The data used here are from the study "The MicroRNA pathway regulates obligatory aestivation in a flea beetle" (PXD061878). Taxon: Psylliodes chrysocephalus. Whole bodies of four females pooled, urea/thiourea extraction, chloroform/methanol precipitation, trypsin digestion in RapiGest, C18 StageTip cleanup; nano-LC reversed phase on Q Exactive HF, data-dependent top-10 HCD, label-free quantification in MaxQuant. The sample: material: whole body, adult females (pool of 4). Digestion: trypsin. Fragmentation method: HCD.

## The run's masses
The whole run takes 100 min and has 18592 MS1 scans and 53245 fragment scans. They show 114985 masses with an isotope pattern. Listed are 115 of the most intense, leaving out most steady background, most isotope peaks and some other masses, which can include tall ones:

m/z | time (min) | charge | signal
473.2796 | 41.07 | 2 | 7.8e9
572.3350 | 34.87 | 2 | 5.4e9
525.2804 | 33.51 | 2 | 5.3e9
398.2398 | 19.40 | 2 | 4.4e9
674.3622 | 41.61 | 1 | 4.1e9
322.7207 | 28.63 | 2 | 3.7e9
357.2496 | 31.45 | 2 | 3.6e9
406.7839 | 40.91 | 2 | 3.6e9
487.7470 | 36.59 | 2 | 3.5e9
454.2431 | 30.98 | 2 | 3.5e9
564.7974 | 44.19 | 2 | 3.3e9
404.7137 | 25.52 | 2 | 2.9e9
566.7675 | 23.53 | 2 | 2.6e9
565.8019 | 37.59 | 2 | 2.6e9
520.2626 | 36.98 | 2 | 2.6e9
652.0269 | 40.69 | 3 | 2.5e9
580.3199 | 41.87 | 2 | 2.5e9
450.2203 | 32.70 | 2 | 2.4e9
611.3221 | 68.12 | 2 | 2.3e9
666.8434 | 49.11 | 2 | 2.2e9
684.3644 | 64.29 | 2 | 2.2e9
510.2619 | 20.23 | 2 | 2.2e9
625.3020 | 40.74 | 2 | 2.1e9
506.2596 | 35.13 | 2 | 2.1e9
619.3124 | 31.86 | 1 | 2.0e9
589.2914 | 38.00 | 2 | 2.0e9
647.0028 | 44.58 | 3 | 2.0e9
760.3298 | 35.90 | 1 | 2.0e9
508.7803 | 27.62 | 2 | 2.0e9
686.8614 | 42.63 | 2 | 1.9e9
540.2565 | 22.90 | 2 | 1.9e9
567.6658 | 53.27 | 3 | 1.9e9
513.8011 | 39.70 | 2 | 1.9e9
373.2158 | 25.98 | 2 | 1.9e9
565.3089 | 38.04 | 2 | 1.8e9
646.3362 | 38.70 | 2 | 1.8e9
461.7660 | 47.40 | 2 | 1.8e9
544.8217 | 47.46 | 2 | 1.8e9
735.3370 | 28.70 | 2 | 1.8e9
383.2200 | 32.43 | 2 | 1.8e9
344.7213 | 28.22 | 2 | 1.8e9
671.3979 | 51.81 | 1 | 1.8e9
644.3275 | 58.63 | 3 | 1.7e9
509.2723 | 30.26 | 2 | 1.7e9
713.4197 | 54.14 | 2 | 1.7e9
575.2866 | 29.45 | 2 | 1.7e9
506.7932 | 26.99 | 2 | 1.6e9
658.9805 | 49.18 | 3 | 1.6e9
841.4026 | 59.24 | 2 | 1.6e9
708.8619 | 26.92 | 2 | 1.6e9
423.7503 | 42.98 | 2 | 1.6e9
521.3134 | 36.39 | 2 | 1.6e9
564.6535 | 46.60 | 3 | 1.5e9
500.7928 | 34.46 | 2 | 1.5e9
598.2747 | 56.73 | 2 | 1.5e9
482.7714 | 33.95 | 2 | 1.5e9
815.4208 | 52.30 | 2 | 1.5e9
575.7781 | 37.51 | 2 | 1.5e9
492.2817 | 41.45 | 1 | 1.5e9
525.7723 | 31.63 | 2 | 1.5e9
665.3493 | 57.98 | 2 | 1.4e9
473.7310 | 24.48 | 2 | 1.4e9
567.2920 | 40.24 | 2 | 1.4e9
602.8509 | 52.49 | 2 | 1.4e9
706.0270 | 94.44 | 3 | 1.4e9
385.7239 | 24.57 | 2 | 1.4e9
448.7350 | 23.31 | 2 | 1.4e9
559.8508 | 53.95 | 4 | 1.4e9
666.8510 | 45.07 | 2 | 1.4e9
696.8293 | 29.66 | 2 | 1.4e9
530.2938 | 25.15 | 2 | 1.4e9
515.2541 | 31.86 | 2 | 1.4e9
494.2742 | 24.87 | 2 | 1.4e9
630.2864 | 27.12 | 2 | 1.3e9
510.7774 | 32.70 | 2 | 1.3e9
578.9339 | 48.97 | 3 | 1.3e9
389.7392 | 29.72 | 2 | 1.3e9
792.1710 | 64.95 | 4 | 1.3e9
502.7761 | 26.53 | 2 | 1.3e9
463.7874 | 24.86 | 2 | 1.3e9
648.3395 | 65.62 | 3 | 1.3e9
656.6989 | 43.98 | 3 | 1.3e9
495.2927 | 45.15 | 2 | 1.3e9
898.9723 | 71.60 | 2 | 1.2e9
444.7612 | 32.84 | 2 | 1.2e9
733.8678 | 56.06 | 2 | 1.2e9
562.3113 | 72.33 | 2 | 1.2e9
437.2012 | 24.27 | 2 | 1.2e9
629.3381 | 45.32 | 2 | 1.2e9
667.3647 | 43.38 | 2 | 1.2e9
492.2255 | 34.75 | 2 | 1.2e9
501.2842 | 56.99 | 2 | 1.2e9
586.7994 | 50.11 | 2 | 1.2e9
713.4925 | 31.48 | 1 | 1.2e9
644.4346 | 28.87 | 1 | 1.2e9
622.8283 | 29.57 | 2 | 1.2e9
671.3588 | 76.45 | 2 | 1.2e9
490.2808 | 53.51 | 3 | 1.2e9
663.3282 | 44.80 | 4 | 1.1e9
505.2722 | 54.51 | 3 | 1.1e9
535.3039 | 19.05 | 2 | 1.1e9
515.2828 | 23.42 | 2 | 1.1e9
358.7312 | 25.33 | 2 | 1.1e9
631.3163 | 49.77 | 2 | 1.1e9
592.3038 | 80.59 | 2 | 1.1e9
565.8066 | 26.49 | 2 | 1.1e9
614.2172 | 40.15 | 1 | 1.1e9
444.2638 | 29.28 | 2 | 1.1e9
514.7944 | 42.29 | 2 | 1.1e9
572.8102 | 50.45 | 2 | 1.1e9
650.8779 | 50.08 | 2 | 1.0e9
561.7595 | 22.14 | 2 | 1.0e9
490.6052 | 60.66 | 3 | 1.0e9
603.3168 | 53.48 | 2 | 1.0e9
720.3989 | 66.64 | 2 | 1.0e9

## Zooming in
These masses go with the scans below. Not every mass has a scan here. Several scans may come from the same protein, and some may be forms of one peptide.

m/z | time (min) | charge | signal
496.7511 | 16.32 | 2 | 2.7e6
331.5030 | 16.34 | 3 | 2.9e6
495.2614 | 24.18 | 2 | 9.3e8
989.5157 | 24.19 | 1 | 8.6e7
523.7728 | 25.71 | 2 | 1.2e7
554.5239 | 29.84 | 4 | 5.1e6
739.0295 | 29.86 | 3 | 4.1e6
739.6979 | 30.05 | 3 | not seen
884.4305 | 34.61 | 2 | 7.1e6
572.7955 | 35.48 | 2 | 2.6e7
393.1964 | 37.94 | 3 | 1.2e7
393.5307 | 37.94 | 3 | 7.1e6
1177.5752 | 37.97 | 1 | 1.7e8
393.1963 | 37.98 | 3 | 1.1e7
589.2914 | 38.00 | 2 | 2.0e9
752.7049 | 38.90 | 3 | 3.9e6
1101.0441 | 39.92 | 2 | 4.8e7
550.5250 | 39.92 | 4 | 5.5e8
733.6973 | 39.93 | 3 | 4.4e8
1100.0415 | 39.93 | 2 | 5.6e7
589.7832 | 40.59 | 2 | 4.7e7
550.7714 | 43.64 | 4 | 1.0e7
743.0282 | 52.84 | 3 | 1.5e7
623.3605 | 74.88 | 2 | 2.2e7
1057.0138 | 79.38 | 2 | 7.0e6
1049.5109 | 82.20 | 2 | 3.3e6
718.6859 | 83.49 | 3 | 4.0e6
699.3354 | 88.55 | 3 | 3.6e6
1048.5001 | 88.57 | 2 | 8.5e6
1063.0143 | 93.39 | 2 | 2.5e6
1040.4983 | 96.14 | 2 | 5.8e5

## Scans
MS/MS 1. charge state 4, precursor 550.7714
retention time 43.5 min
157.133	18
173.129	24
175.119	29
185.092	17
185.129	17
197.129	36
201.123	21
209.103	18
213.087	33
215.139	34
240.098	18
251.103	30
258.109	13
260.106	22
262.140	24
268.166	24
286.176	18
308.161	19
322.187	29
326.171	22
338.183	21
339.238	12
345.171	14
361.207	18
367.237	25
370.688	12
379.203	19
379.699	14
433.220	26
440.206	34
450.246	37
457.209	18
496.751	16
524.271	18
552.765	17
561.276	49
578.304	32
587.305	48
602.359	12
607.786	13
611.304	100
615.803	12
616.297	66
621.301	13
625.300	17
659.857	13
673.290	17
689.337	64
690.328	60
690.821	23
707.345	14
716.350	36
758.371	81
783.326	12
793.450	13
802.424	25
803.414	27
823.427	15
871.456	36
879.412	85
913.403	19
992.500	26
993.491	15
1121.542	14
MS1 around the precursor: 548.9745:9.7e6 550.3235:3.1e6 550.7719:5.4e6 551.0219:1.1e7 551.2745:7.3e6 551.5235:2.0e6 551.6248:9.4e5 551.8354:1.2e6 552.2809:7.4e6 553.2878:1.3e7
Potential peptides: {"ELAHQQIMQQ[+0.9840]IYEHQFR": "probable, 85%", "ELAHQQIMQ[+0.9840]QIYEHQFR": "unlikely, 10%"}
Annotated peaks (best match): 175.119 (y1); 322.187 (y2); 450.246 (y3); 587.305 (y4); 716.350 (y5); 879.412 (y6); 440.206 (y6(2+)); 992.500 (y7); 496.751 (y7(2+)); 1121.542 (y8); 561.276 (y8(2+)); 625.300 (y9(2+)); 690.821 (y10(2+)); 707.345 (b6); 552.765 (y8-17(2+)); 616.297 (y9-18(2+)); 433.220 (b4-18); 689.337 (b6-18); 690.328 (b6-17); 345.171 (b6-18(2+)); 802.424 (b7-18); 803.414 (b7-17); 215.139 (a2); 286.176 (a3); 157.133 (internal LA-28); 185.129 (internal LA); 209.103 (internal AH); 258.109 (internal QQ[+0.9840]); 260.106 (internal MQ)

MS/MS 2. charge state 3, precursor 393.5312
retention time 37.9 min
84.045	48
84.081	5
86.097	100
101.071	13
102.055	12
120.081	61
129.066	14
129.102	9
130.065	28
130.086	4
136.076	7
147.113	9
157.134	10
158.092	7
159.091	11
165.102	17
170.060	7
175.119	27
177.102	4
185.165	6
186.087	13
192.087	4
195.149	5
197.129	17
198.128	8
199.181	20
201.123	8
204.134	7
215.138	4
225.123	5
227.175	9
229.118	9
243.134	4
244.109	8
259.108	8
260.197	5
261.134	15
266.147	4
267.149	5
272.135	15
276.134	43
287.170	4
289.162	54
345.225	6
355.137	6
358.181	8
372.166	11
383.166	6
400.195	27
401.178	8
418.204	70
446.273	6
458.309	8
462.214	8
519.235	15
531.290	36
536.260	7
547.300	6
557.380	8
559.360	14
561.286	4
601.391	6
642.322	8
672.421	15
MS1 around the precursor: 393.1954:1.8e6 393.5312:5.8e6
Potential peptides: {"FQWGQLENR at M+1": "confident, 99%"}
Annotated peaks: 175.119 (y1); 289.162 (y2); 418.204 (y3); 531.290 (y4); 266.147 (y4(2+)); 276.134 (b2); 462.214 (b3); 519.235 (b4); 158.092 (y1-17); 272.135 (y2-17); 400.195 (y3-18); 401.178 (y3-17); 642.322 (y5-17); 259.108 (b2-17); 186.087 (internal GQ); 215.138 (internal LE-28); 225.123 (internal LE-18); 243.134 (internal LE); 244.109 (internal WG); 372.166 (internal QWG); 84.045 (E-18 immonium); 86.097 (L/I immonium); 101.071 (Q immonium); 102.055 (E immonium); 120.081 (F immonium); 159.091 (W immonium)

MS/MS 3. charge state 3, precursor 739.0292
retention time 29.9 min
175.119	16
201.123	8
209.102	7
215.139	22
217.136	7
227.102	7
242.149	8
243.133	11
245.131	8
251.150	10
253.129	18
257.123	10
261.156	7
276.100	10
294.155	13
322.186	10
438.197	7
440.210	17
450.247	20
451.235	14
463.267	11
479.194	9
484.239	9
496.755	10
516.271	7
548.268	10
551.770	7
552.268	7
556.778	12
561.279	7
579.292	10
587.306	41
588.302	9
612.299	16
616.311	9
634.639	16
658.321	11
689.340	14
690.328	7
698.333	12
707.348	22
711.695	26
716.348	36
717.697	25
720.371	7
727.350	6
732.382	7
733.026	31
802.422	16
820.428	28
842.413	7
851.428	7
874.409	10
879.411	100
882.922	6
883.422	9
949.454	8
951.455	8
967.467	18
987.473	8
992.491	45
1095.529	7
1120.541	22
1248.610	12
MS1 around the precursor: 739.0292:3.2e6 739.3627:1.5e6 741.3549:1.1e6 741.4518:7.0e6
Against scan 1, this peptide measures about 15.01 Da heavier. Shared peaks include that scan's y2, y3, y4, y5, y6, y6(2+), y7 and y7(2+). Moved by the same mass, divided by the ion's charge: that scan's y10(2+) to 698.333.
Potential peptides: {"ELAHQQIM[+15.9949]QQIYEHQFR": "confident, 99%"}
Annotated peaks: 175.119 (y1); 322.186 (y2); 450.247 (y3); 587.306 (y4); 294.155 (y4(2+)); 716.348 (y5); 879.411 (y6); 440.210 (y6(2+)); 992.491 (y7); 496.755 (y7(2+)); 1120.541 (y8); 1248.610 (y9); 698.333 (y10(2+)); 882.922 (y13(2+)); 951.455 (y14(2+)); 634.639 (y14(3+)); 658.321 (y15(3+)); 243.133 (b2); 451.235 (b4); 579.292 (b5); 707.348 (b6); 820.428 (b7); 967.467 (b8); 484.239 (b8(2+)); 1095.529 (b9); 548.268 (b9(2+)); 612.299 (b10(2+)); 883.422 (b14(2+)); 551.770 (y8-18(2+)); 552.268 (y8-17(2+)); 561.279 (b5-18); 689.340 (b6-18); 690.328 (b6-17); 802.422 (b7-18); 949.454 (b8-18); 874.409 (b14-18(2+)); 215.139 (a2); 717.697 (prec-64(3+)); 733.026 (prec-18(3+)); 209.102 (internal AH); 242.149 (internal QI); 257.123 (internal QQ); 276.100 (internal M[+15.9949]Q)

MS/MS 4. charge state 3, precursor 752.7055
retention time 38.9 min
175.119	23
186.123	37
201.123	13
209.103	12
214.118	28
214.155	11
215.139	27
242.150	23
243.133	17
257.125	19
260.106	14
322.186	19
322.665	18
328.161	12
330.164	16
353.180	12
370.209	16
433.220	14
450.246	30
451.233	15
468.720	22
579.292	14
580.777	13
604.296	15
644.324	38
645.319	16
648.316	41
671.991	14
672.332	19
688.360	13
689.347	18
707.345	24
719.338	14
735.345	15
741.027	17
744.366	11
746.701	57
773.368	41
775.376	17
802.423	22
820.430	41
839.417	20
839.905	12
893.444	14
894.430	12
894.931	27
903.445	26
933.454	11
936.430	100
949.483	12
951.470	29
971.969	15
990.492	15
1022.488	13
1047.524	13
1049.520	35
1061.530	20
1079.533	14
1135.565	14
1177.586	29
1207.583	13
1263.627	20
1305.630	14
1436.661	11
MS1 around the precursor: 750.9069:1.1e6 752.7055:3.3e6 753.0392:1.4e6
Relative to scan 3, this peptide measures about 41.03 Da heavier. The peaks in common include scan 3's b2, b4, b5, b6, b7, y1, y2 and y3. Moved by the same mass, divided by the ion's charge: scan 3's y13(2+) to 903.445, y14(2+) to 971.969, y14(3+) to 648.316, y15(3+) to 671.991.
Potential peptides: {"ELAHQQIMQQIYEH[+57.0215]QFR": "probable, 90%"}
Annotated peaks: 175.119 (y1); 322.186 (y2); 450.246 (y3); 644.324 (y4); 322.665 (y4(2+)); 773.368 (y5); 936.430 (y6); 468.720 (y6(2+)); 1049.520 (y7); 1177.586 (y8); 1305.630 (y9); 1436.661 (y10); 775.376 (y11(2+)); 839.417 (y12(2+)); 903.445 (y13(2+)); 971.969 (y14(2+)); 648.316 (y14(3+)); 671.991 (y15(3+)); 243.133 (b2); 451.233 (b4); 579.292 (b5); 707.345 (b6); 820.430 (b7); 951.470 (b8); 1079.533 (b9); 1207.583 (b10); 604.296 (b10(2+)); 580.777 (y8-17(2+)); 894.430 (y13-18(2+)); 433.220 (b4-18); 689.347 (b6-18); 802.423 (b7-18); 933.454 (b8-18); 1061.530 (b9-18); 894.931 (b14-18(2+)); 215.139 (a2); 746.701 (prec-18(3+)); 209.103 (internal AH); 214.155 (internal QI-28); 242.150 (internal QI); 257.125 (internal QQ); 260.106 (internal MQ); 370.209 (internal QQI)

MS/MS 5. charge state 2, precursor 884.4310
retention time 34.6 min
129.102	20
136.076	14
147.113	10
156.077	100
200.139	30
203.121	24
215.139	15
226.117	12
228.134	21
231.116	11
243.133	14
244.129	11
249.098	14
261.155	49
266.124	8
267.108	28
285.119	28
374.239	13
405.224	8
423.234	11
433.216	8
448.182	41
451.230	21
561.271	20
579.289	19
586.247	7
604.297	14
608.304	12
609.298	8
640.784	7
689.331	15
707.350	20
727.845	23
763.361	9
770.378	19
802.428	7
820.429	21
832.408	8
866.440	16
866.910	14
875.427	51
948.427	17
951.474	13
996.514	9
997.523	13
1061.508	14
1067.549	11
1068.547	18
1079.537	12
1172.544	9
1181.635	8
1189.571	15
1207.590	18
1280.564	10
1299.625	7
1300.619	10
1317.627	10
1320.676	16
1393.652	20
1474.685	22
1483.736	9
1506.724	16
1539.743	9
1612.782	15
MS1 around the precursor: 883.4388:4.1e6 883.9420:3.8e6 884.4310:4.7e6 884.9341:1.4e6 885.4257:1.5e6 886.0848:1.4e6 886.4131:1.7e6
Against scan 4, this peptide measures about 488.25 Da lighter. The peaks in common include scan 4's b4, b5, b6, b7, b8, b9, b10 and b10(2+). Shifted by that mass: that scan's y4 to 156.077 (y1 here), y5 to 285.119 (y2 here), y6 to 448.182 (y3 here), y7 to 561.271 (y4 here), y8 to 689.331 (y5 here).
Potential peptides: {"ELAHQQIMQQIYEH": "confident, 99%"}
Annotated peaks: 156.077 (y1); 285.119 (y2); 448.182 (y3); 561.271 (y4); 689.331 (y5); 948.427 (y7); 1061.508 (y8); 1189.571 (y9); 1317.627 (y10); 727.845 (y11(2+)); 763.361 (y12(2+)); 243.133 (b2); 451.230 (b4); 579.289 (b5); 707.350 (b6); 820.429 (b7); 951.474 (b8); 1079.537 (b9); 1207.590 (b10); 604.297 (b10(2+)); 1320.676 (b11); 1483.736 (b12); 1612.782 (b13); 267.108 (y2-18); 1172.544 (y9-17); 1299.625 (y10-18); 433.216 (b4-18); 802.428 (b7-18); 215.139 (a2); 423.234 (a4); 875.427 (prec-18(2+)); 266.124 (internal HQ); 136.076 (Y immonium); 1300.619 (y10-18+i)

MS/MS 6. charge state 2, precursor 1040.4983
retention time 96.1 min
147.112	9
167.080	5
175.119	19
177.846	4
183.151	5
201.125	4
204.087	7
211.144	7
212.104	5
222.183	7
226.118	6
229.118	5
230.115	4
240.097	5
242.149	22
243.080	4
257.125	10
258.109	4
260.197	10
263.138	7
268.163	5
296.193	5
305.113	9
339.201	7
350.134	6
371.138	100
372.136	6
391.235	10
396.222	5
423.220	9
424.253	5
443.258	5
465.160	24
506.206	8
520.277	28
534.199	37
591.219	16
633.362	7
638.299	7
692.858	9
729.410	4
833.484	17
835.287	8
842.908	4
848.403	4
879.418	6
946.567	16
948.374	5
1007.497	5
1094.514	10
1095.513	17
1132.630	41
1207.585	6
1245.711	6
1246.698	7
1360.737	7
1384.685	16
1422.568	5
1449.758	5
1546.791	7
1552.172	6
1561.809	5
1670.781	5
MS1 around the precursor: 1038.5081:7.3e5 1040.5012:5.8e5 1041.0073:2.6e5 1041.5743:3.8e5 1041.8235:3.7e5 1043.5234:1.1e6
Potential peptides: {"[-17.0265]-QMQYGEDLGELSLIEMLK": "confident, 99%"}
Annotated peaks: 147.112 (y1); 260.197 (y2); 391.235 (y3); 520.277 (y4); 633.362 (y5); 833.484 (y7); 946.567 (y8); 1132.630 (y10); 1245.711 (y11); 1360.737 (y12); 1546.791 (y14); 243.080 (b2); 371.138 (b3); 534.199 (b4); 591.219 (b5); 835.287 (b7); 948.374 (b8); 729.410 (y6-17); 506.206 (a4); 201.125 (internal LS); 229.118 (internal DL); 350.134 (internal YGE); 465.160 (internal YGED)

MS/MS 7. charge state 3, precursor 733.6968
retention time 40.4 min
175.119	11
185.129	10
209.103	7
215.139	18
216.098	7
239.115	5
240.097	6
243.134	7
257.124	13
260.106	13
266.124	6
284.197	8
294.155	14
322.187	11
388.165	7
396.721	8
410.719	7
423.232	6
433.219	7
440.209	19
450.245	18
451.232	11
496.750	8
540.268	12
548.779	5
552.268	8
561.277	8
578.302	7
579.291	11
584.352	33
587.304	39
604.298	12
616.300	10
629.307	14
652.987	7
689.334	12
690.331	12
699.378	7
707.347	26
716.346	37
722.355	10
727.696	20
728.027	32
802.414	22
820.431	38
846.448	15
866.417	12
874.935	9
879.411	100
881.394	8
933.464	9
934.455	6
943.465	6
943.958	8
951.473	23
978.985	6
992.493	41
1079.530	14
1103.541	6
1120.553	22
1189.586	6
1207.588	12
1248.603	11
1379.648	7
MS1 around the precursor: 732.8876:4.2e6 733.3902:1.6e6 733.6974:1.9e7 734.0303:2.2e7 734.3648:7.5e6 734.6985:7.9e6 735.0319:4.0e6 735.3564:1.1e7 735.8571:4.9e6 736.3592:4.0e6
Against scan 4, this peptide measures about 57.03 Da lighter. The peaks in common include that scan's b7, b8, b9, b10, b10(2+), y1, y2 and y3. Moved by the same mass, divided by the ion's charge: scan 4's y4 to 587.304, y4(2+) to 294.155, y5 to 716.346, y6 to 879.411, y6(2+) to 440.209.
Potential peptides: {"ELAHQQIMQQIYEHQFR": "confident, 99%"}
Annotated peaks: 175.119 (y1); 322.187 (y2); 450.245 (y3); 587.304 (y4); 294.155 (y4(2+)); 716.346 (y5); 879.411 (y6); 440.209 (y6(2+)); 992.493 (y7); 496.750 (y7(2+)); 1120.553 (y8); 1248.603 (y9); 1379.648 (y10); 690.331 (y10(2+)); 874.935 (y13(2+)); 943.465 (y14(2+)); 629.307 (y14(3+)); 978.985 (y15(2+)); 652.987 (y15(3+)); 243.134 (b2); 451.232 (b4); 579.291 (b5); 707.347 (b6); 820.431 (b7); 410.719 (b7(2+)); 951.473 (b8); 1079.530 (b9); 540.268 (b9(2+)); 1207.588 (b10); 604.298 (b10(2+)); 552.268 (y8-17(2+)); 616.300 (y9-17(2+)); 433.219 (b4-18); 561.277 (b5-18); 689.334 (b6-18); 802.414 (b7-18); 933.464 (b8-18); 1189.586 (b10-18); 866.417 (b14-18(2+)); 215.139 (a2); 423.232 (a4); 727.696 (prec-18(3+)); 728.027 (prec-17(3+)); 185.129 (internal LA); 209.103 (internal AH); 257.124 (internal QQ); 260.106 (internal MQ); 266.124 (internal HQ); 388.165 (internal MQQ); 943.958 (y14(2+)+i)

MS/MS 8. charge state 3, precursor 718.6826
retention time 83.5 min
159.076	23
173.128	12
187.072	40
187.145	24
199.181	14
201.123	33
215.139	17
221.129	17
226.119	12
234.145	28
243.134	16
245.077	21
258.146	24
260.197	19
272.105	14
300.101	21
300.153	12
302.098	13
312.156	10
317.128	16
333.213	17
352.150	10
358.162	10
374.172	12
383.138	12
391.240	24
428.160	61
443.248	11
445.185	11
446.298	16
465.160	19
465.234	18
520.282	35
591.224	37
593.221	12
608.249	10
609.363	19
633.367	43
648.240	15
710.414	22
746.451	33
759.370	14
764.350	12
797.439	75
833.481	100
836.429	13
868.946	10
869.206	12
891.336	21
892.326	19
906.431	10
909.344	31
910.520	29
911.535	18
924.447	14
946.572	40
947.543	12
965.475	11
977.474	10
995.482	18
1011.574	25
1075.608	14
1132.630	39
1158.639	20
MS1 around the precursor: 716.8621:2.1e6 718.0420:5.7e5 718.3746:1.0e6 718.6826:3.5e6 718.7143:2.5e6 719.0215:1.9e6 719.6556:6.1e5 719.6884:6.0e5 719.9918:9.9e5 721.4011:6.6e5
Potential peptides: {"[+57.0215]-QMQYGEDLGELSLIEMLK": "unlikely, 20%", "QM[+57.0215]QYGEDLGELSLIEMLK": "unlikely, 15%", "another sequence or form": "likely, 65%"}
Annotated peaks (best match): 260.197 (y2); 391.240 (y3); 520.282 (y4); 633.367 (y5); 746.451 (y6); 833.481 (y7); 946.572 (y8); 1075.608 (y9); 1132.630 (y10); 317.128 (b2); 445.185 (b3); 608.249 (b4); 909.344 (b7); 300.101 (b2-17); 428.160 (b3-17); 591.224 (b4-17); 648.240 (b5-17); 891.336 (b7-18); 892.326 (b7-17); 159.076 (internal GE-28); 173.128 (internal LS-28); 187.072 (internal GE); 201.123 (internal LS); 215.139 (internal EL-28); 243.134 (internal EL); 245.077 (internal ED); 302.098 (internal GED); 358.162 (internal EDL); 374.172 (internal IEM); 443.248 (internal ELSL); 465.160 (internal YGED)

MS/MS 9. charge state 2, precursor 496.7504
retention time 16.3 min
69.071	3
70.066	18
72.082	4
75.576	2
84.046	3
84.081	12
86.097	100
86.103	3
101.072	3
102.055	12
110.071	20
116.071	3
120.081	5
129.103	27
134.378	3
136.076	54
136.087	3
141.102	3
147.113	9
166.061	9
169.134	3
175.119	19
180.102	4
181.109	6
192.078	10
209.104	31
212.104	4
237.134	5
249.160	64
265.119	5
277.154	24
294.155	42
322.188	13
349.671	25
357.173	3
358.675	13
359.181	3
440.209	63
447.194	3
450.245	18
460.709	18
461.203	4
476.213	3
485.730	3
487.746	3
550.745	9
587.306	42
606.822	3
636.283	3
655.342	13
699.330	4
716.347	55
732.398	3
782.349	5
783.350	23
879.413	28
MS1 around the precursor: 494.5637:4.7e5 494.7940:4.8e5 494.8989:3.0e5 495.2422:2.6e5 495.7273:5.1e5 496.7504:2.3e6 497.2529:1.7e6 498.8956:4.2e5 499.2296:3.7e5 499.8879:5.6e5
Against scan 7, this peptide measures about 1206.58 Da lighter. Recurring here: that scan's y1, y2, y3, y4, y4(2+), y5, y6 and y6(2+).
Potential peptides: {"IYEHQFR": "confident, 99%"}
Annotated peaks: 175.119 (y1); 322.188 (y2); 450.245 (y3); 587.306 (y4); 294.155 (y4(2+)); 716.347 (y5); 358.675 (y5(2+)); 879.413 (y6); 440.209 (y6(2+)); 277.154 (b2); 349.671 (y5-18(2+)); 249.160 (a2); 487.746 (prec-18(2+)); 84.046 (E-18 immonium); 86.097 (L/I immonium); 101.072 (Q immonium); 102.055 (E immonium); 110.071 (H immonium); 120.081 (F immonium); 136.076 (Y immonium)

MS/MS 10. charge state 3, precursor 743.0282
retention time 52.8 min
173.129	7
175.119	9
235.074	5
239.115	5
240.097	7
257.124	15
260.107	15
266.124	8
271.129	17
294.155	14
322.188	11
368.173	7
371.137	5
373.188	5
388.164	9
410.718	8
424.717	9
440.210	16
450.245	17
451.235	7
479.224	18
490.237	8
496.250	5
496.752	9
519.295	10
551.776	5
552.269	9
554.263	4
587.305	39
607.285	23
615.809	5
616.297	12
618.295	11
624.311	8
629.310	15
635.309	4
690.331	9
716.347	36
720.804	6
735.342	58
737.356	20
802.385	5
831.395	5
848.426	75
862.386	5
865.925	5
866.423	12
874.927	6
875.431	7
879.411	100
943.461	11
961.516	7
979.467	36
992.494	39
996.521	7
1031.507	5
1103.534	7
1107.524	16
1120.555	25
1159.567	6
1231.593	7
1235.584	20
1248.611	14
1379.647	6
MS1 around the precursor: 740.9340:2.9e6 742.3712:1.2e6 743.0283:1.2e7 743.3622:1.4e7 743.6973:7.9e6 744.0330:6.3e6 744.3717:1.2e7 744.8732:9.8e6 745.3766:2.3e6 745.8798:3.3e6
Relative to scan 7, this peptide measures about 27.99 Da heavier. Shared peaks include that scan's y7(2+), y8, y9, y10, y10(2+), y13(2+), y14(2+) and y14(3+). Moved by the same mass: that scan's b2 to 271.129, b4 to 479.224, b5 to 607.285, b6 to 735.342, b7 to 848.426.
Potential peptides: {"[+27.9949]-ELAHQQIMQQIYEHQFR": "likely, 80%", "another sequence or form": "unlikely, 20%"}
Annotated peaks: 175.119 (y1); 322.188 (y2); 450.245 (y3); 587.305 (y4); 294.155 (y4(2+)); 716.347 (y5); 879.411 (y6); 440.210 (y6(2+)); 992.494 (y7); 496.752 (y7(2+)); 1120.555 (y8); 1248.611 (y9); 1379.647 (y10); 690.331 (y10(2+)); 874.927 (y13(2+)); 943.461 (y14(2+)); 629.310 (y14(3+)); 271.129 (b2); 479.224 (b4); 607.285 (b5); 735.342 (b6); 368.173 (b6(2+)); 848.426 (b7); 424.717 (b7(2+)); 979.467 (b8); 490.237 (b8(2+)); 1107.524 (b9); 554.263 (b9(2+)); 1235.584 (b10); 618.295 (b10(2+)); 862.386 (y6-17); 1103.534 (y8-17); 551.776 (y8-18(2+)); 552.269 (y8-17(2+)); 1231.593 (y9-17); 615.809 (y9-18(2+)); 616.297 (y9-17(2+)); 802.385 (y12-17(2+)); 865.925 (y13-18(2+)); 866.423 (y13-17(2+)); 831.395 (b7-17); 737.356 (prec-17(3+)); 257.124 (internal QQ); 260.107 (internal MQ); 266.124 (internal HQ); 373.188 (internal QIM); 388.164 (internal MQQ); 875.431 (y13(2+)+i)

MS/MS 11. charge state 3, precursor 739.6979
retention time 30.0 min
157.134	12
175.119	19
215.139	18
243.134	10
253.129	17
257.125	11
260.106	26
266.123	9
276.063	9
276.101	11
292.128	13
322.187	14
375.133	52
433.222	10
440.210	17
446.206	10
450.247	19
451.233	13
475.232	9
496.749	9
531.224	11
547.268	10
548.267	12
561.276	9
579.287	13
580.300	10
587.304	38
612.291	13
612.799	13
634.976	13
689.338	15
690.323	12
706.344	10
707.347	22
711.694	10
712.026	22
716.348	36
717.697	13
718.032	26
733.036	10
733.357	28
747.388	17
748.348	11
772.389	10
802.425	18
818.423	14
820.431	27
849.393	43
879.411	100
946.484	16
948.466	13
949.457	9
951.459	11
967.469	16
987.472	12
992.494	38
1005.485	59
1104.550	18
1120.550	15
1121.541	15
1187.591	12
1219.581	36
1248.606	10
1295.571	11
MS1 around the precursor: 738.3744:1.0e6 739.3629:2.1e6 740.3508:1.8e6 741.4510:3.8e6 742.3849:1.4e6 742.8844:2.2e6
Potential peptides: {"ELAHQQIM[+15.9949]QQIYEHQFR at M+2": "confident, 99%"}
Annotated peaks: 175.119 (y1); 322.187 (y2); 450.247 (y3); 587.304 (y4); 716.348 (y5); 879.411 (y6); 440.210 (y6(2+)); 992.494 (y7); 496.749 (y7(2+)); 1120.550 (y8); 1248.606 (y9); 951.459 (y14(2+)); 243.134 (b2); 451.233 (b4); 579.287 (b5); 707.347 (b6); 820.431 (b7); 967.469 (b8); 548.267 (b9(2+)); 612.291 (b10(2+)); 433.222 (b4-18); 561.276 (b5-18); 689.338 (b6-18); 690.323 (b6-17); 802.425 (b7-18); 949.457 (b8-18); 475.232 (b8-18(2+)); 215.139 (a2); 717.697 (prec-64(3+)); 733.357 (prec-17(3+)); 257.125 (internal QQ); 266.123 (internal HQ); 276.101 (internal M[+15.9949]Q); 718.032 (prec-64(3+)+i)

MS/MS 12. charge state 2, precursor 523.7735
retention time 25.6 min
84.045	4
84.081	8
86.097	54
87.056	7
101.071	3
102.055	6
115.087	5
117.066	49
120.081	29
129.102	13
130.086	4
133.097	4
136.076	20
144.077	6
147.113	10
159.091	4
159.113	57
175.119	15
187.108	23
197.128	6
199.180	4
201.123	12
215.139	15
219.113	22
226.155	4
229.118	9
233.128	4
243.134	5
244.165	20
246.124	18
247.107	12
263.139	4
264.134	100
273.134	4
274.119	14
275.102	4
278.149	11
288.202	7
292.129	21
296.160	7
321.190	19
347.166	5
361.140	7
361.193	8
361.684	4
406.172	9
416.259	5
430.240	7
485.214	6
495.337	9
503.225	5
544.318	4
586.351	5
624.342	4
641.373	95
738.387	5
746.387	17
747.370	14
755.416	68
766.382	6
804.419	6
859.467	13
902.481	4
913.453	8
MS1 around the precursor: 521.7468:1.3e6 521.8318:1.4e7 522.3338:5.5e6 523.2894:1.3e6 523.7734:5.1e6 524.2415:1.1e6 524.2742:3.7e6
Potential peptides: {"[+57.0215]-SFNPQQLR": "probable, 85%", "another sequence or form": "unlikely, 15%"}
Annotated peaks: 175.119 (y1); 288.202 (y2); 416.259 (y3); 544.318 (y4); 641.373 (y5); 321.190 (y5(2+)); 755.416 (y6); 902.481 (y7); 292.129 (b2); 406.172 (b3); 503.225 (b4); 624.342 (y5-17); 738.387 (y6-17); 274.119 (b2-18); 485.214 (b4-18); 117.066 (a1); 264.134 (a2); 84.045 (Q-17 immonium); 86.097 (L/I immonium); 87.056 (N immonium); 101.071 (Q immonium); 120.081 (F immonium)

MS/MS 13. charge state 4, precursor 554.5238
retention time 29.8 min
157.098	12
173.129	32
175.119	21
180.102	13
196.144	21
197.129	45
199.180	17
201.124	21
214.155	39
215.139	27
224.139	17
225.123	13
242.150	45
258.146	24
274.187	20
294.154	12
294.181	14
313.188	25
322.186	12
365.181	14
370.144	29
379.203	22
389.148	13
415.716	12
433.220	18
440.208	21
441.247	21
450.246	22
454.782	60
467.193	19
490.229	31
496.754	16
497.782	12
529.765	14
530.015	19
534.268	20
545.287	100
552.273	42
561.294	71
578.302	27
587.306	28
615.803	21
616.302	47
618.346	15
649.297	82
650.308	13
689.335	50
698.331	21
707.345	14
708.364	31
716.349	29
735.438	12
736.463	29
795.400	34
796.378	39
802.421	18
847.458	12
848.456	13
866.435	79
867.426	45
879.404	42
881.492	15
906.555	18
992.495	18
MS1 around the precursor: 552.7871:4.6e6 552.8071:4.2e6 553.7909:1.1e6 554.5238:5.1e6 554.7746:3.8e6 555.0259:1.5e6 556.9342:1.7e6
Same neutral mass as scan 3, in a different charge state and at about the same time. Recurring here: scan 3's y4, y4(2+), y5, y6, y6(2+), y7, y7(2+) and y10(2+).
Potential peptides: {"ELAHQQIM[+15.9949]QQIYEHQFR": "confident, 99%"}
Annotated peaks: 175.119 (y1); 322.186 (y2); 450.246 (y3); 587.306 (y4); 294.154 (y4(2+)); 716.349 (y5); 879.404 (y6); 440.208 (y6(2+)); 992.495 (y7); 496.754 (y7(2+)); 698.331 (y10(2+)); 707.345 (b6); 552.273 (y8-17(2+)); 615.803 (y9-18(2+)); 616.302 (y9-17(2+)); 225.123 (b2-18); 433.220 (b4-18); 689.335 (b6-18); 802.421 (b7-18); 215.139 (a2)

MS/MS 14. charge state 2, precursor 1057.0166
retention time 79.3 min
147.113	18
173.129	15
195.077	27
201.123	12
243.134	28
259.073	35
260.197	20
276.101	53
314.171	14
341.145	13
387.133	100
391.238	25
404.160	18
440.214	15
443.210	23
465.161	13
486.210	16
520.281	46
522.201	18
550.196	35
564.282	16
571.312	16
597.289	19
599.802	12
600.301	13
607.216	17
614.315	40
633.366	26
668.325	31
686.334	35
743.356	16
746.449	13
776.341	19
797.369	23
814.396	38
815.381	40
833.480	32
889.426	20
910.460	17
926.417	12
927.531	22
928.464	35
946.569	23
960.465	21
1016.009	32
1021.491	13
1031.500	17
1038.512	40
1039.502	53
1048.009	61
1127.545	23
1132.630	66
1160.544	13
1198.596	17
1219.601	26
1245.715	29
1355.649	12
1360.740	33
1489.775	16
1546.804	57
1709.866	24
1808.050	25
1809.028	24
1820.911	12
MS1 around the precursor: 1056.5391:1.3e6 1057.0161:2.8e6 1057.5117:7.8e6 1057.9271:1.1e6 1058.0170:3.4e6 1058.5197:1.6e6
Against scan 6, this peptide measures about 33.04 Da heavier. The peaks in common include that scan's y4, y5, y7, y8, y10, y11, y12 and y14.
Potential peptides: {"QM[+15.9949]QYGEDLGELSLIEMLK": "confident, 99%"}
Annotated peaks: 147.113 (y1); 260.197 (y2); 391.238 (y3); 520.281 (y4); 633.366 (y5); 746.449 (y6); 833.480 (y7); 946.569 (y8); 1132.630 (y10); 1245.715 (y11); 1360.740 (y12); 1489.775 (y13); 1546.804 (y14); 1709.866 (y15); 276.101 (b2); 404.160 (b3); 1820.911 (y16-17); 910.460 (y16-18(2+)); 259.073 (b2-17); 387.133 (b3-17); 550.196 (b4-17); 607.216 (b5-17); 1048.009 (prec-18(2+)); 173.129 (internal LS-28); 201.123 (internal LS); 243.134 (internal EL); 465.161 (internal YGED)

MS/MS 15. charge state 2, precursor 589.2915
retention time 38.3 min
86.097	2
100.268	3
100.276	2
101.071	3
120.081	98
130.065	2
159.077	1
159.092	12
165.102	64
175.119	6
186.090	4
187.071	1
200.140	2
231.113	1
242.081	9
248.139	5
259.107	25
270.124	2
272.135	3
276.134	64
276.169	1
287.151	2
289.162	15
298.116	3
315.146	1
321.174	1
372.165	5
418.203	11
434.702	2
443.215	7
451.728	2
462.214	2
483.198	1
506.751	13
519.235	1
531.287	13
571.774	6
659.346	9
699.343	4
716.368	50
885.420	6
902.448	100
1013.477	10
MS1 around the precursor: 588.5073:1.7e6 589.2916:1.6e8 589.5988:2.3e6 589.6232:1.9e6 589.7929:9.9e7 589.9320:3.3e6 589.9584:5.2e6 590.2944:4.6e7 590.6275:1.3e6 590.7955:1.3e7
Potential peptides: {"FQWGQLENR": "confident, 99%"}
Annotated peaks: 175.119 (y1); 289.162 (y2); 418.203 (y3); 531.287 (y4); 659.346 (y5); 716.368 (y6); 902.448 (y7); 451.728 (y7(2+)); 276.134 (b2); 462.214 (b3); 519.235 (b4); 272.135 (y2-17); 321.174 (y5-18(2+)); 699.343 (y6-17); 885.420 (y7-17); 443.215 (y7-17(2+)); 1013.477 (y8-17); 506.751 (y8-18(2+)); 259.107 (b2-17); 248.139 (a2); 287.151 (internal QW-28); 315.146 (internal QW); 372.165 (internal QWG); 86.097 (L/I immonium); 101.071 (Q immonium); 120.081 (F immonium); 159.092 (W immonium)

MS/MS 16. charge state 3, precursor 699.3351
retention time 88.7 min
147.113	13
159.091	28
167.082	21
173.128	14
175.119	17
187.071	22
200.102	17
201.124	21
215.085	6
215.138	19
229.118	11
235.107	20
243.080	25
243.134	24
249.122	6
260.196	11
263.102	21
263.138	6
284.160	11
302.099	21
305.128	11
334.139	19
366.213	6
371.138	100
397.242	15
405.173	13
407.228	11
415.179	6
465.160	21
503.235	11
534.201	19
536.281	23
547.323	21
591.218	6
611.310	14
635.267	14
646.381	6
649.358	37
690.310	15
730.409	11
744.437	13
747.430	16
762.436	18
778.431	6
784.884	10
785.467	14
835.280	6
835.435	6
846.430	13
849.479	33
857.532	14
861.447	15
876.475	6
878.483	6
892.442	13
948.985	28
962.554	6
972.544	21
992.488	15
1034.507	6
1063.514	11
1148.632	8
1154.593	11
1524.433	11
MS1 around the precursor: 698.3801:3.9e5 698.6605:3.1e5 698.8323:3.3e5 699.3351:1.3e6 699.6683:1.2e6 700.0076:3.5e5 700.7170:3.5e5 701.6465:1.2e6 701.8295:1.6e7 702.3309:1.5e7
Compared with scan 6, this peptide measures about 16.00 Da heavier. Recurring here: that scan's b2, b3, b4, b5, b7, y1 and y2. Shifted by that mass: that scan's y3 to 407.228, y4 to 536.281, y5 to 649.358, y7 to 849.479, y8 to 962.554.
Potential peptides: {"[-17.0265]-QMQYGEDLGELSLIEM[+15.9949]LK": "confident, 99%"}
Annotated peaks: 147.113 (y1); 260.196 (y2); 407.228 (y3); 536.281 (y4); 649.358 (y5); 762.436 (y6); 849.479 (y7); 962.554 (y8); 1148.632 (y10); 243.080 (b2); 371.138 (b3); 534.201 (b4); 591.218 (b5); 835.280 (b7); 744.437 (y6-18); 215.085 (a2); 302.099 (internal GED); 415.179 (internal GEDL); 465.160 (internal YGED)

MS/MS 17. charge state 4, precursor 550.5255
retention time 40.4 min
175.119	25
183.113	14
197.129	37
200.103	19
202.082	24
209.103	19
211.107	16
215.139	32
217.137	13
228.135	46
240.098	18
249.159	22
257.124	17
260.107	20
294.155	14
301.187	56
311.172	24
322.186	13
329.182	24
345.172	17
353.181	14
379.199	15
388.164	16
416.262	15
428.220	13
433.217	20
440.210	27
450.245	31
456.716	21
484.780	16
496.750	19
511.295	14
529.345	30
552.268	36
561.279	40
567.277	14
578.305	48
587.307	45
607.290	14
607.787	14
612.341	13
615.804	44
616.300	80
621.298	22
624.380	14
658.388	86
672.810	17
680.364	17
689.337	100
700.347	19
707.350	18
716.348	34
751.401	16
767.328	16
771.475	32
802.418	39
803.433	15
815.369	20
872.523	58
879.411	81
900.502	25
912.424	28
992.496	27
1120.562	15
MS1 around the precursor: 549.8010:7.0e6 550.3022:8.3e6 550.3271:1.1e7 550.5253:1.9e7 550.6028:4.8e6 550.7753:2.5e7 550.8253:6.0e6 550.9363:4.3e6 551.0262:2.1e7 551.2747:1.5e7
Same neutral mass as scan 7, at another charge and at about the same time. Recurring here: that scan's y4, y4(2+), y5, y6, y6(2+), y7, y7(2+) and y8.
Potential peptides: {"ELAHQQIMQQIYEHQFR": "confident, 99%"}
Annotated peaks: 175.119 (y1); 322.186 (y2); 450.245 (y3); 587.307 (y4); 294.155 (y4(2+)); 716.348 (y5); 879.411 (y6); 440.210 (y6(2+)); 992.496 (y7); 496.750 (y7(2+)); 1120.562 (y8); 707.350 (b6); 552.268 (y8-17(2+)); 615.804 (y9-18(2+)); 616.300 (y9-17(2+)); 433.217 (b4-18); 561.279 (b5-18); 689.337 (b6-18); 345.172 (b6-18(2+)); 802.418 (b7-18); 215.139 (a2); 209.103 (internal AH); 257.124 (internal QQ); 260.107 (internal MQ); 388.164 (internal MQQ)

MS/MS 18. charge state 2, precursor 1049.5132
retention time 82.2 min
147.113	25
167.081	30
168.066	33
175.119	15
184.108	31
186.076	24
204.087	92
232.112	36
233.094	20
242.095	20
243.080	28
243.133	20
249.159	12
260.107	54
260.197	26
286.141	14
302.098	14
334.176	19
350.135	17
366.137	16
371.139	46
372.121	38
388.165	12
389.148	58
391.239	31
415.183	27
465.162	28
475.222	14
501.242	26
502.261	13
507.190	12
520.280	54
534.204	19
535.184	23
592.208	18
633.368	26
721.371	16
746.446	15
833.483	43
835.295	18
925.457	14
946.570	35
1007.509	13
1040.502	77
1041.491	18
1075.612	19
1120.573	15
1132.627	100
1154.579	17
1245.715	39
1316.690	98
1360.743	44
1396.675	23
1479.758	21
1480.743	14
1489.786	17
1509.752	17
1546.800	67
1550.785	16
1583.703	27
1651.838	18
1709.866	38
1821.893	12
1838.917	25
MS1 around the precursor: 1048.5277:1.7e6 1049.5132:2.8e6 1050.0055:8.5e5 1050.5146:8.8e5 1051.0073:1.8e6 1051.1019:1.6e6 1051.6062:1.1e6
Compared with scan 14, this peptide measures about 15.01 Da lighter. Shared peaks include that scan's y7, y8, y10, y11, y12, y13, y14 and y15. Moved by the same mass: scan 14's b3 to 389.148.
Potential peptides: {"QMQ[+0.9840]YGEDLGELSLIEMLK": "confident, 98%"}
Annotated peaks: 147.113 (y1); 260.197 (y2); 391.239 (y3); 520.280 (y4); 633.368 (y5); 746.446 (y6); 833.483 (y7); 946.570 (y8); 1075.612 (y9); 1132.627 (y10); 1245.715 (y11); 1360.743 (y12); 1489.786 (y13); 1546.800 (y14); 1709.866 (y15); 1838.917 (y16); 260.107 (b2); 389.148 (b3); 1821.893 (y16-17); 242.095 (b2-18); 243.080 (b2-17); 371.139 (b3-18); 372.121 (b3-17); 534.204 (b4-18); 535.184 (b4-17); 592.208 (b5-17); 835.295 (b7-18); 232.112 (a2); 1040.502 (prec-18(2+)); 243.133 (internal EL); 286.141 (internal DLG); 302.098 (internal GED); 350.135 (internal Q[+0.9840]YG); 415.183 (internal GEDL); 465.162 (internal YGED)

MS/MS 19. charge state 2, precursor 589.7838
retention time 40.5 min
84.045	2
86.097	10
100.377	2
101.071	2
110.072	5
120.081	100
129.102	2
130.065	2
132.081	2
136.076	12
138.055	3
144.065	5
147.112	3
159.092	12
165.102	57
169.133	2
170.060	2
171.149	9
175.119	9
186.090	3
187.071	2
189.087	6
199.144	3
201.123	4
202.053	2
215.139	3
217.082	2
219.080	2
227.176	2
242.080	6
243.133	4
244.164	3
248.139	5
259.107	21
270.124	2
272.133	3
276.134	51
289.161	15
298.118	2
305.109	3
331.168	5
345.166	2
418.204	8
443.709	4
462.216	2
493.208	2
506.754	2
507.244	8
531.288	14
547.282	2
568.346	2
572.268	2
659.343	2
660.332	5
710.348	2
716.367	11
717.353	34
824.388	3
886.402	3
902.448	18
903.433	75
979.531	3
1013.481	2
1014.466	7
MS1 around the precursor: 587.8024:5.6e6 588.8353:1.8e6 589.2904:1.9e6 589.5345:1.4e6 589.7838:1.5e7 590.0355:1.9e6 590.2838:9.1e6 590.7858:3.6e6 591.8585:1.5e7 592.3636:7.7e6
Against scan 15, the neutral mass is about 0.98 Da heavier. The peaks in common include scan 15's b2, b3, y1, y2, y3 and y4. Shifted by that mass: scan 15's y5 to 660.332, y6 to 717.353, y7 to 903.433.
Potential peptides: {"FQWGQ[+0.9840]LENR": "confident, 99%"}
Annotated peaks: 175.119 (y1); 289.161 (y2); 418.204 (y3); 531.288 (y4); 660.332 (y5); 717.353 (y6); 903.433 (y7); 276.134 (b2); 462.216 (b3); 272.133 (y2-17); 886.402 (y7-17); 443.709 (y7-17(2+)); 1013.481 (y8-18); 1014.466 (y8-17); 507.244 (y8-18(2+)); 259.107 (b2-17); 248.139 (a2); 187.071 (internal GQ[+0.9840]); 215.139 (internal Q[+0.9840]L-28); 243.133 (internal Q[+0.9840]L); 84.045 (E-18 immonium); 86.097 (L/I immonium); 101.071 (Q immonium); 120.081 (F immonium); 159.092 (W immonium)

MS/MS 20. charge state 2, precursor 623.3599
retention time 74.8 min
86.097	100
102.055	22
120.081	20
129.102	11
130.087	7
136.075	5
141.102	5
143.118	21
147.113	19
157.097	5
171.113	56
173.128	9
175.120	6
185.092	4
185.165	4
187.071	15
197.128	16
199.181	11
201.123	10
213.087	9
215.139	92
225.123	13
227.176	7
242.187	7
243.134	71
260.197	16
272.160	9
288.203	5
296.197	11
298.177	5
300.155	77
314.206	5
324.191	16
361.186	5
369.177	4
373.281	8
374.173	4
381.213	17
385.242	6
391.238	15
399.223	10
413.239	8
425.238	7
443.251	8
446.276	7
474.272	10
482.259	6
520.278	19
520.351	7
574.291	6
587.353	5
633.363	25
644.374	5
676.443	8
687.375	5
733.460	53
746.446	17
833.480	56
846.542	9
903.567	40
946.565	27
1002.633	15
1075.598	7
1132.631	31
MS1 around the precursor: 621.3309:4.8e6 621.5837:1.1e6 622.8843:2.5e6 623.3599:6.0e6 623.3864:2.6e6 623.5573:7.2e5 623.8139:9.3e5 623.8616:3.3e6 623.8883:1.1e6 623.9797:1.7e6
Relative to scan 6, the neutral mass is about 834.28 Da lighter. The peaks in common include scan 6's y1, y2, y3, y4, y5, y7, y8 and y10.
Potential peptides: {"LGELSLIEMLK": "confident, 99%"}
Annotated peaks: 147.113 (y1); 260.197 (y2); 391.238 (y3); 520.278 (y4); 633.363 (y5); 746.446 (y6); 833.480 (y7); 946.565 (y8); 1075.598 (y9); 1132.631 (y10); 171.113 (b2); 300.155 (b3); 413.239 (b4); 129.102 (y1-18); 130.087 (y1-17); 242.187 (y2-18); 482.259 (b5-18); 143.118 (a2); 272.160 (a3); 385.242 (a4); 173.128 (internal LS-28); 187.071 (internal GE); 199.181 (internal LI-28); 201.123 (internal LS); 215.139 (internal EL-28); 225.123 (internal EL-18); 227.176 (internal LI); 243.134 (internal EL); 296.197 (internal LSL-18); 314.206 (internal LSL); 374.173 (internal IEM); 443.251 (internal ELSL); 86.097 (L/I immonium); 102.055 (E immonium)

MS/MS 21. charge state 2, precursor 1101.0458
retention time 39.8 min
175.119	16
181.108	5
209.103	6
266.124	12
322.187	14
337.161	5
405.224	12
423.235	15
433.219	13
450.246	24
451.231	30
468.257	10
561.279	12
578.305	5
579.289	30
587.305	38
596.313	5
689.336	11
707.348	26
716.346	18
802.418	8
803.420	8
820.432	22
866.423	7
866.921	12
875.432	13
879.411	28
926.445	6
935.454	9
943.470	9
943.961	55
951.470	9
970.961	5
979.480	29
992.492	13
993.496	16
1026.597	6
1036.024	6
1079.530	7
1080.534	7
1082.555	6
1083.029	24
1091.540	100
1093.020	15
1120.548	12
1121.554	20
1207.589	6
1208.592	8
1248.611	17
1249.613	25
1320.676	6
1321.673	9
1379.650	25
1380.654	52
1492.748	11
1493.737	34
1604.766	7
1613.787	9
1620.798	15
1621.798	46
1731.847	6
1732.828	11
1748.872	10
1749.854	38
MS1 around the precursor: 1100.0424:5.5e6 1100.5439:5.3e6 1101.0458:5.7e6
Potential peptides: {"ELAHQQIMQQIYEHQFR at M+2": "confident, 99%"}
Annotated peaks: 175.119 (y1); 322.187 (y2); 450.246 (y3); 587.305 (y4); 716.346 (y5); 879.411 (y6); 992.492 (y7); 1120.548 (y8); 1248.611 (y9); 1379.650 (y10); 1492.748 (y11); 1620.798 (y12); 1748.872 (y13); 943.470 (y14(2+)); 451.231 (b4); 579.289 (b5); 707.348 (b6); 820.432 (b7); 951.470 (b8); 1079.530 (b9); 1207.589 (b10); 1320.676 (b11); 1749.854 (b14); 875.432 (b14(2+)); 433.219 (b4-18); 561.279 (b5-18); 689.336 (b6-18); 802.418 (b7-18); 1732.828 (b14-17); 866.423 (b14-18(2+)); 423.235 (a4); 1091.540 (prec-17(2+)); 181.108 (internal AH-28); 209.103 (internal AH); 266.124 (internal HQ); 337.161 (internal AHQ); 803.420 (b7-18+i); 866.921 (b14-18(2+)+i); 993.496 (y7+i); 1080.534 (b9+i); 1121.554 (y8+i); 1208.592 (b10+i); 1249.613 (y9+i); 1321.673 (b11+i); 1380.654 (y10+i); 1621.798 (y12+i)

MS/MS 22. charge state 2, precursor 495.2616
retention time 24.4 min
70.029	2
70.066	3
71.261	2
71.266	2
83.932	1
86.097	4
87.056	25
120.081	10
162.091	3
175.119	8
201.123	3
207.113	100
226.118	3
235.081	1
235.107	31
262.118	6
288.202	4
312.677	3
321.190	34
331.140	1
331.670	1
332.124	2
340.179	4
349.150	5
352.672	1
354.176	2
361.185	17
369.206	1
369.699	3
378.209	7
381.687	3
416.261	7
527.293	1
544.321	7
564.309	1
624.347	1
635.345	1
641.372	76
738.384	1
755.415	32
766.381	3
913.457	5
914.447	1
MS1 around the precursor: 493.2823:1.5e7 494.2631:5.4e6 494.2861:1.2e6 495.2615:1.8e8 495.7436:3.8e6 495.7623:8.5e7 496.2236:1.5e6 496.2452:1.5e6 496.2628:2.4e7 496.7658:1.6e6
Against scan 12, this peptide measures about 57.02 Da lighter. The peaks in common include that scan's y1, y2, y3, y4, y5, y5(2+) and y6. Shifted by that mass: scan 12's b2 to 235.107, b3 to 349.150.
Potential peptides: {"SFNPQQLR": "confident, 99%"}
Annotated peaks: 175.119 (y1); 288.202 (y2); 416.261 (y3); 544.321 (y4); 641.372 (y5); 321.190 (y5(2+)); 755.415 (y6); 378.209 (y6(2+)); 235.107 (b2); 349.150 (b3); 527.293 (y4-17); 624.347 (y5-17); 312.677 (y5-17(2+)); 738.384 (y6-17); 369.699 (y6-17(2+)); 331.140 (b3-18); 332.124 (b3-17); 207.113 (a2); 226.118 (internal PQ); 262.118 (internal FN); 354.176 (internal PQQ); 70.066 (P immonium); 86.097 (L/I immonium); 87.056 (N immonium); 120.081 (F immonium)

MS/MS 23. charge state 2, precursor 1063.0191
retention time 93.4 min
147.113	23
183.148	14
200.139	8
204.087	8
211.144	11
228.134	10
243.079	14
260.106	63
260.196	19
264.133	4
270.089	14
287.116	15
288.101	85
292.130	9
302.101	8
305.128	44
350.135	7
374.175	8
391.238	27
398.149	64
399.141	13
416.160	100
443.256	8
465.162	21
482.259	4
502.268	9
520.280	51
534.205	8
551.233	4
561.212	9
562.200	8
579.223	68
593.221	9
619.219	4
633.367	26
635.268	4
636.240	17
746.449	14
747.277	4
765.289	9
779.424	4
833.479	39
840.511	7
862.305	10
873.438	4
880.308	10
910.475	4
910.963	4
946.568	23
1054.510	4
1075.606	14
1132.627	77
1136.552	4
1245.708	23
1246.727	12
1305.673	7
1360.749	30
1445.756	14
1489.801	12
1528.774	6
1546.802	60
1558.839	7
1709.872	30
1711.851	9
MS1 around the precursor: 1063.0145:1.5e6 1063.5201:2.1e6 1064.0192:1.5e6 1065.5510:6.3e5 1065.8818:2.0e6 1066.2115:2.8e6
Compared with scan 14, the neutral mass is about 12.01 Da heavier. Recurring here: scan 14's y6, y7, y8, y10, y11, y12, y14 and y15. Moved by the same mass: scan 14's b2 to 288.101, b3 to 416.160.
Potential peptides: {"[+27.9949]-QMQYGEDLGELSLIEMLK": "likely, 75%", "another sequence or form": "unlikely, 25%"}
Annotated peaks: 147.113 (y1); 260.196 (y2); 391.238 (y3); 520.280 (y4); 633.367 (y5); 746.449 (y6); 833.479 (y7); 946.568 (y8); 1075.606 (y9); 1132.627 (y10); 1245.708 (y11); 1360.749 (y12); 1546.802 (y14); 1709.872 (y15); 288.101 (b2); 416.160 (b3); 579.223 (b4); 636.240 (b5); 765.289 (b6); 880.308 (b7); 502.268 (y4-18); 270.089 (b2-18); 398.149 (b3-18); 561.212 (b4-18); 562.200 (b4-17); 619.219 (b5-17); 747.277 (b6-18); 862.305 (b7-18); 260.106 (a2); 264.133 (internal QY-28); 292.130 (internal QY); 302.101 (internal GED); 350.135 (internal YGE); 374.175 (internal IEM); 465.162 (internal YGED)

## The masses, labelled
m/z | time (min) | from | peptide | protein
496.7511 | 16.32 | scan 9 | IYEHQFR | Uncharacterized protein (A0A9P0CI49)
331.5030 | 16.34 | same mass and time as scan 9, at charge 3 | IYEHQFR | Uncharacterized protein (A0A9P0CI49)
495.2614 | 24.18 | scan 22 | SFNPQQLR | Uncharacterized protein (A0A9P0CI49)
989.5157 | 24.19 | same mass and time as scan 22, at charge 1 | SFNPQQLR | Uncharacterized protein (A0A9P0CI49)
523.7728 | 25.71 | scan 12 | [+57.0215]-SFNPQQLR | Uncharacterized protein (A0A9P0CI49)
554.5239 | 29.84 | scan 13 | ELAHQQIM[+15.9949]QQIYEHQFR | Uncharacterized protein (A0A9P0CI49)
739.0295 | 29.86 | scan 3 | ELAHQQIM[+15.9949]QQIYEHQFR | Uncharacterized protein (A0A9P0CI49)
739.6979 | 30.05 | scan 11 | ELAHQQIM[+15.9949]QQIYEHQFR at M+2 | Uncharacterized protein (A0A9P0CI49)
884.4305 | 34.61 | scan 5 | ELAHQQIMQQIYEH | Uncharacterized protein (A0A9P0CI49)
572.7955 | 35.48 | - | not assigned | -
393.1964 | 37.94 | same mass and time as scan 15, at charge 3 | FQWGQLENR | Uncharacterized protein (A0A9P0CI49)
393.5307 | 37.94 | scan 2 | FQWGQLENR at M+1 | Uncharacterized protein (A0A9P0CI49)
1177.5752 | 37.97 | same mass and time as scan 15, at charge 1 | FQWGQLENR | Uncharacterized protein (A0A9P0CI49)
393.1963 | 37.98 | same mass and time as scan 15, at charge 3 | FQWGQLENR | Uncharacterized protein (A0A9P0CI49)
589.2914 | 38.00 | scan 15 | FQWGQLENR | Uncharacterized protein (A0A9P0CI49)
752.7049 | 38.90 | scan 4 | ELAHQQIMQQIYEH[+57.0215]QFR | Uncharacterized protein (A0A9P0CI49)
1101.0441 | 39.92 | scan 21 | ELAHQQIMQQIYEHQFR at M+2 | Uncharacterized protein (A0A9P0CI49)
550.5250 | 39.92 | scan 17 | ELAHQQIMQQIYEHQFR | Uncharacterized protein (A0A9P0CI49)
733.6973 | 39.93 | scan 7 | ELAHQQIMQQIYEHQFR | Uncharacterized protein (A0A9P0CI49)
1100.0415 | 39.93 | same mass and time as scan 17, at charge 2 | ELAHQQIMQQIYEHQFR | Uncharacterized protein (A0A9P0CI49)
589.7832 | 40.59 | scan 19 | FQWGQ[+0.9840]LENR | Uncharacterized protein (A0A9P0CI49)
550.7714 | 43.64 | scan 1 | ELAHQQIMQQ[+0.9840]IYEHQFR (site uncertain) | Uncharacterized protein (A0A9P0CI49)
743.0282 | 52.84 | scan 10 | [+27.9949]-ELAHQQIMQQIYEHQFR (uncertain) | Uncharacterized protein (A0A9P0CI49), if the peptide is right
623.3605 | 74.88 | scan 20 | LGELSLIEMLK | Uncharacterized protein (A0A9P0CI49)
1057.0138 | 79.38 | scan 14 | QM[+15.9949]QYGEDLGELSLIEMLK | Uncharacterized protein (A0A9P0CI49)
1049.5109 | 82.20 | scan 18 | QMQ[+0.9840]YGEDLGELSLIEMLK | Uncharacterized protein (A0A9P0CI49)
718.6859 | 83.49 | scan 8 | [+57.0215]-QMQYGEDLGELSLIEMLK (only a guess) | Uncharacterized protein (A0A9P0CI49), if the peptide is right
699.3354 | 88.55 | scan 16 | [-17.0265]-QMQYGEDLGELSLIEM[+15.9949]LK | Uncharacterized protein (A0A9P0CI49)
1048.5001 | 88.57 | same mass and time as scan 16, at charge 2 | [-17.0265]-QMQYGEDLGELSLIEM[+15.9949]LK | Uncharacterized protein (A0A9P0CI49)
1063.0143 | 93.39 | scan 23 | [+27.9949]-QMQYGEDLGELSLIEMLK (uncertain) | Uncharacterized protein (A0A9P0CI49), if the peptide is right
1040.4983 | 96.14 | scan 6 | [-17.0265]-QMQYGEDLGELSLIEMLK | Uncharacterized protein (A0A9P0CI49)

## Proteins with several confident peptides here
- Scans 1, 2, 3, 4, 5, 6, 7, 9, 11, 12, 13, 14, 15, 16, 17, 18, 19, 20, 21 and 22: 7 peptides of Uncharacterized protein (PSYICH_LOCUS2143, A0A9P0CI49). These scans cover residues 239-256, 263-279, 301-308 and 312-320 of its 372 residues. Scans 8, 10 and 23 may belong here too.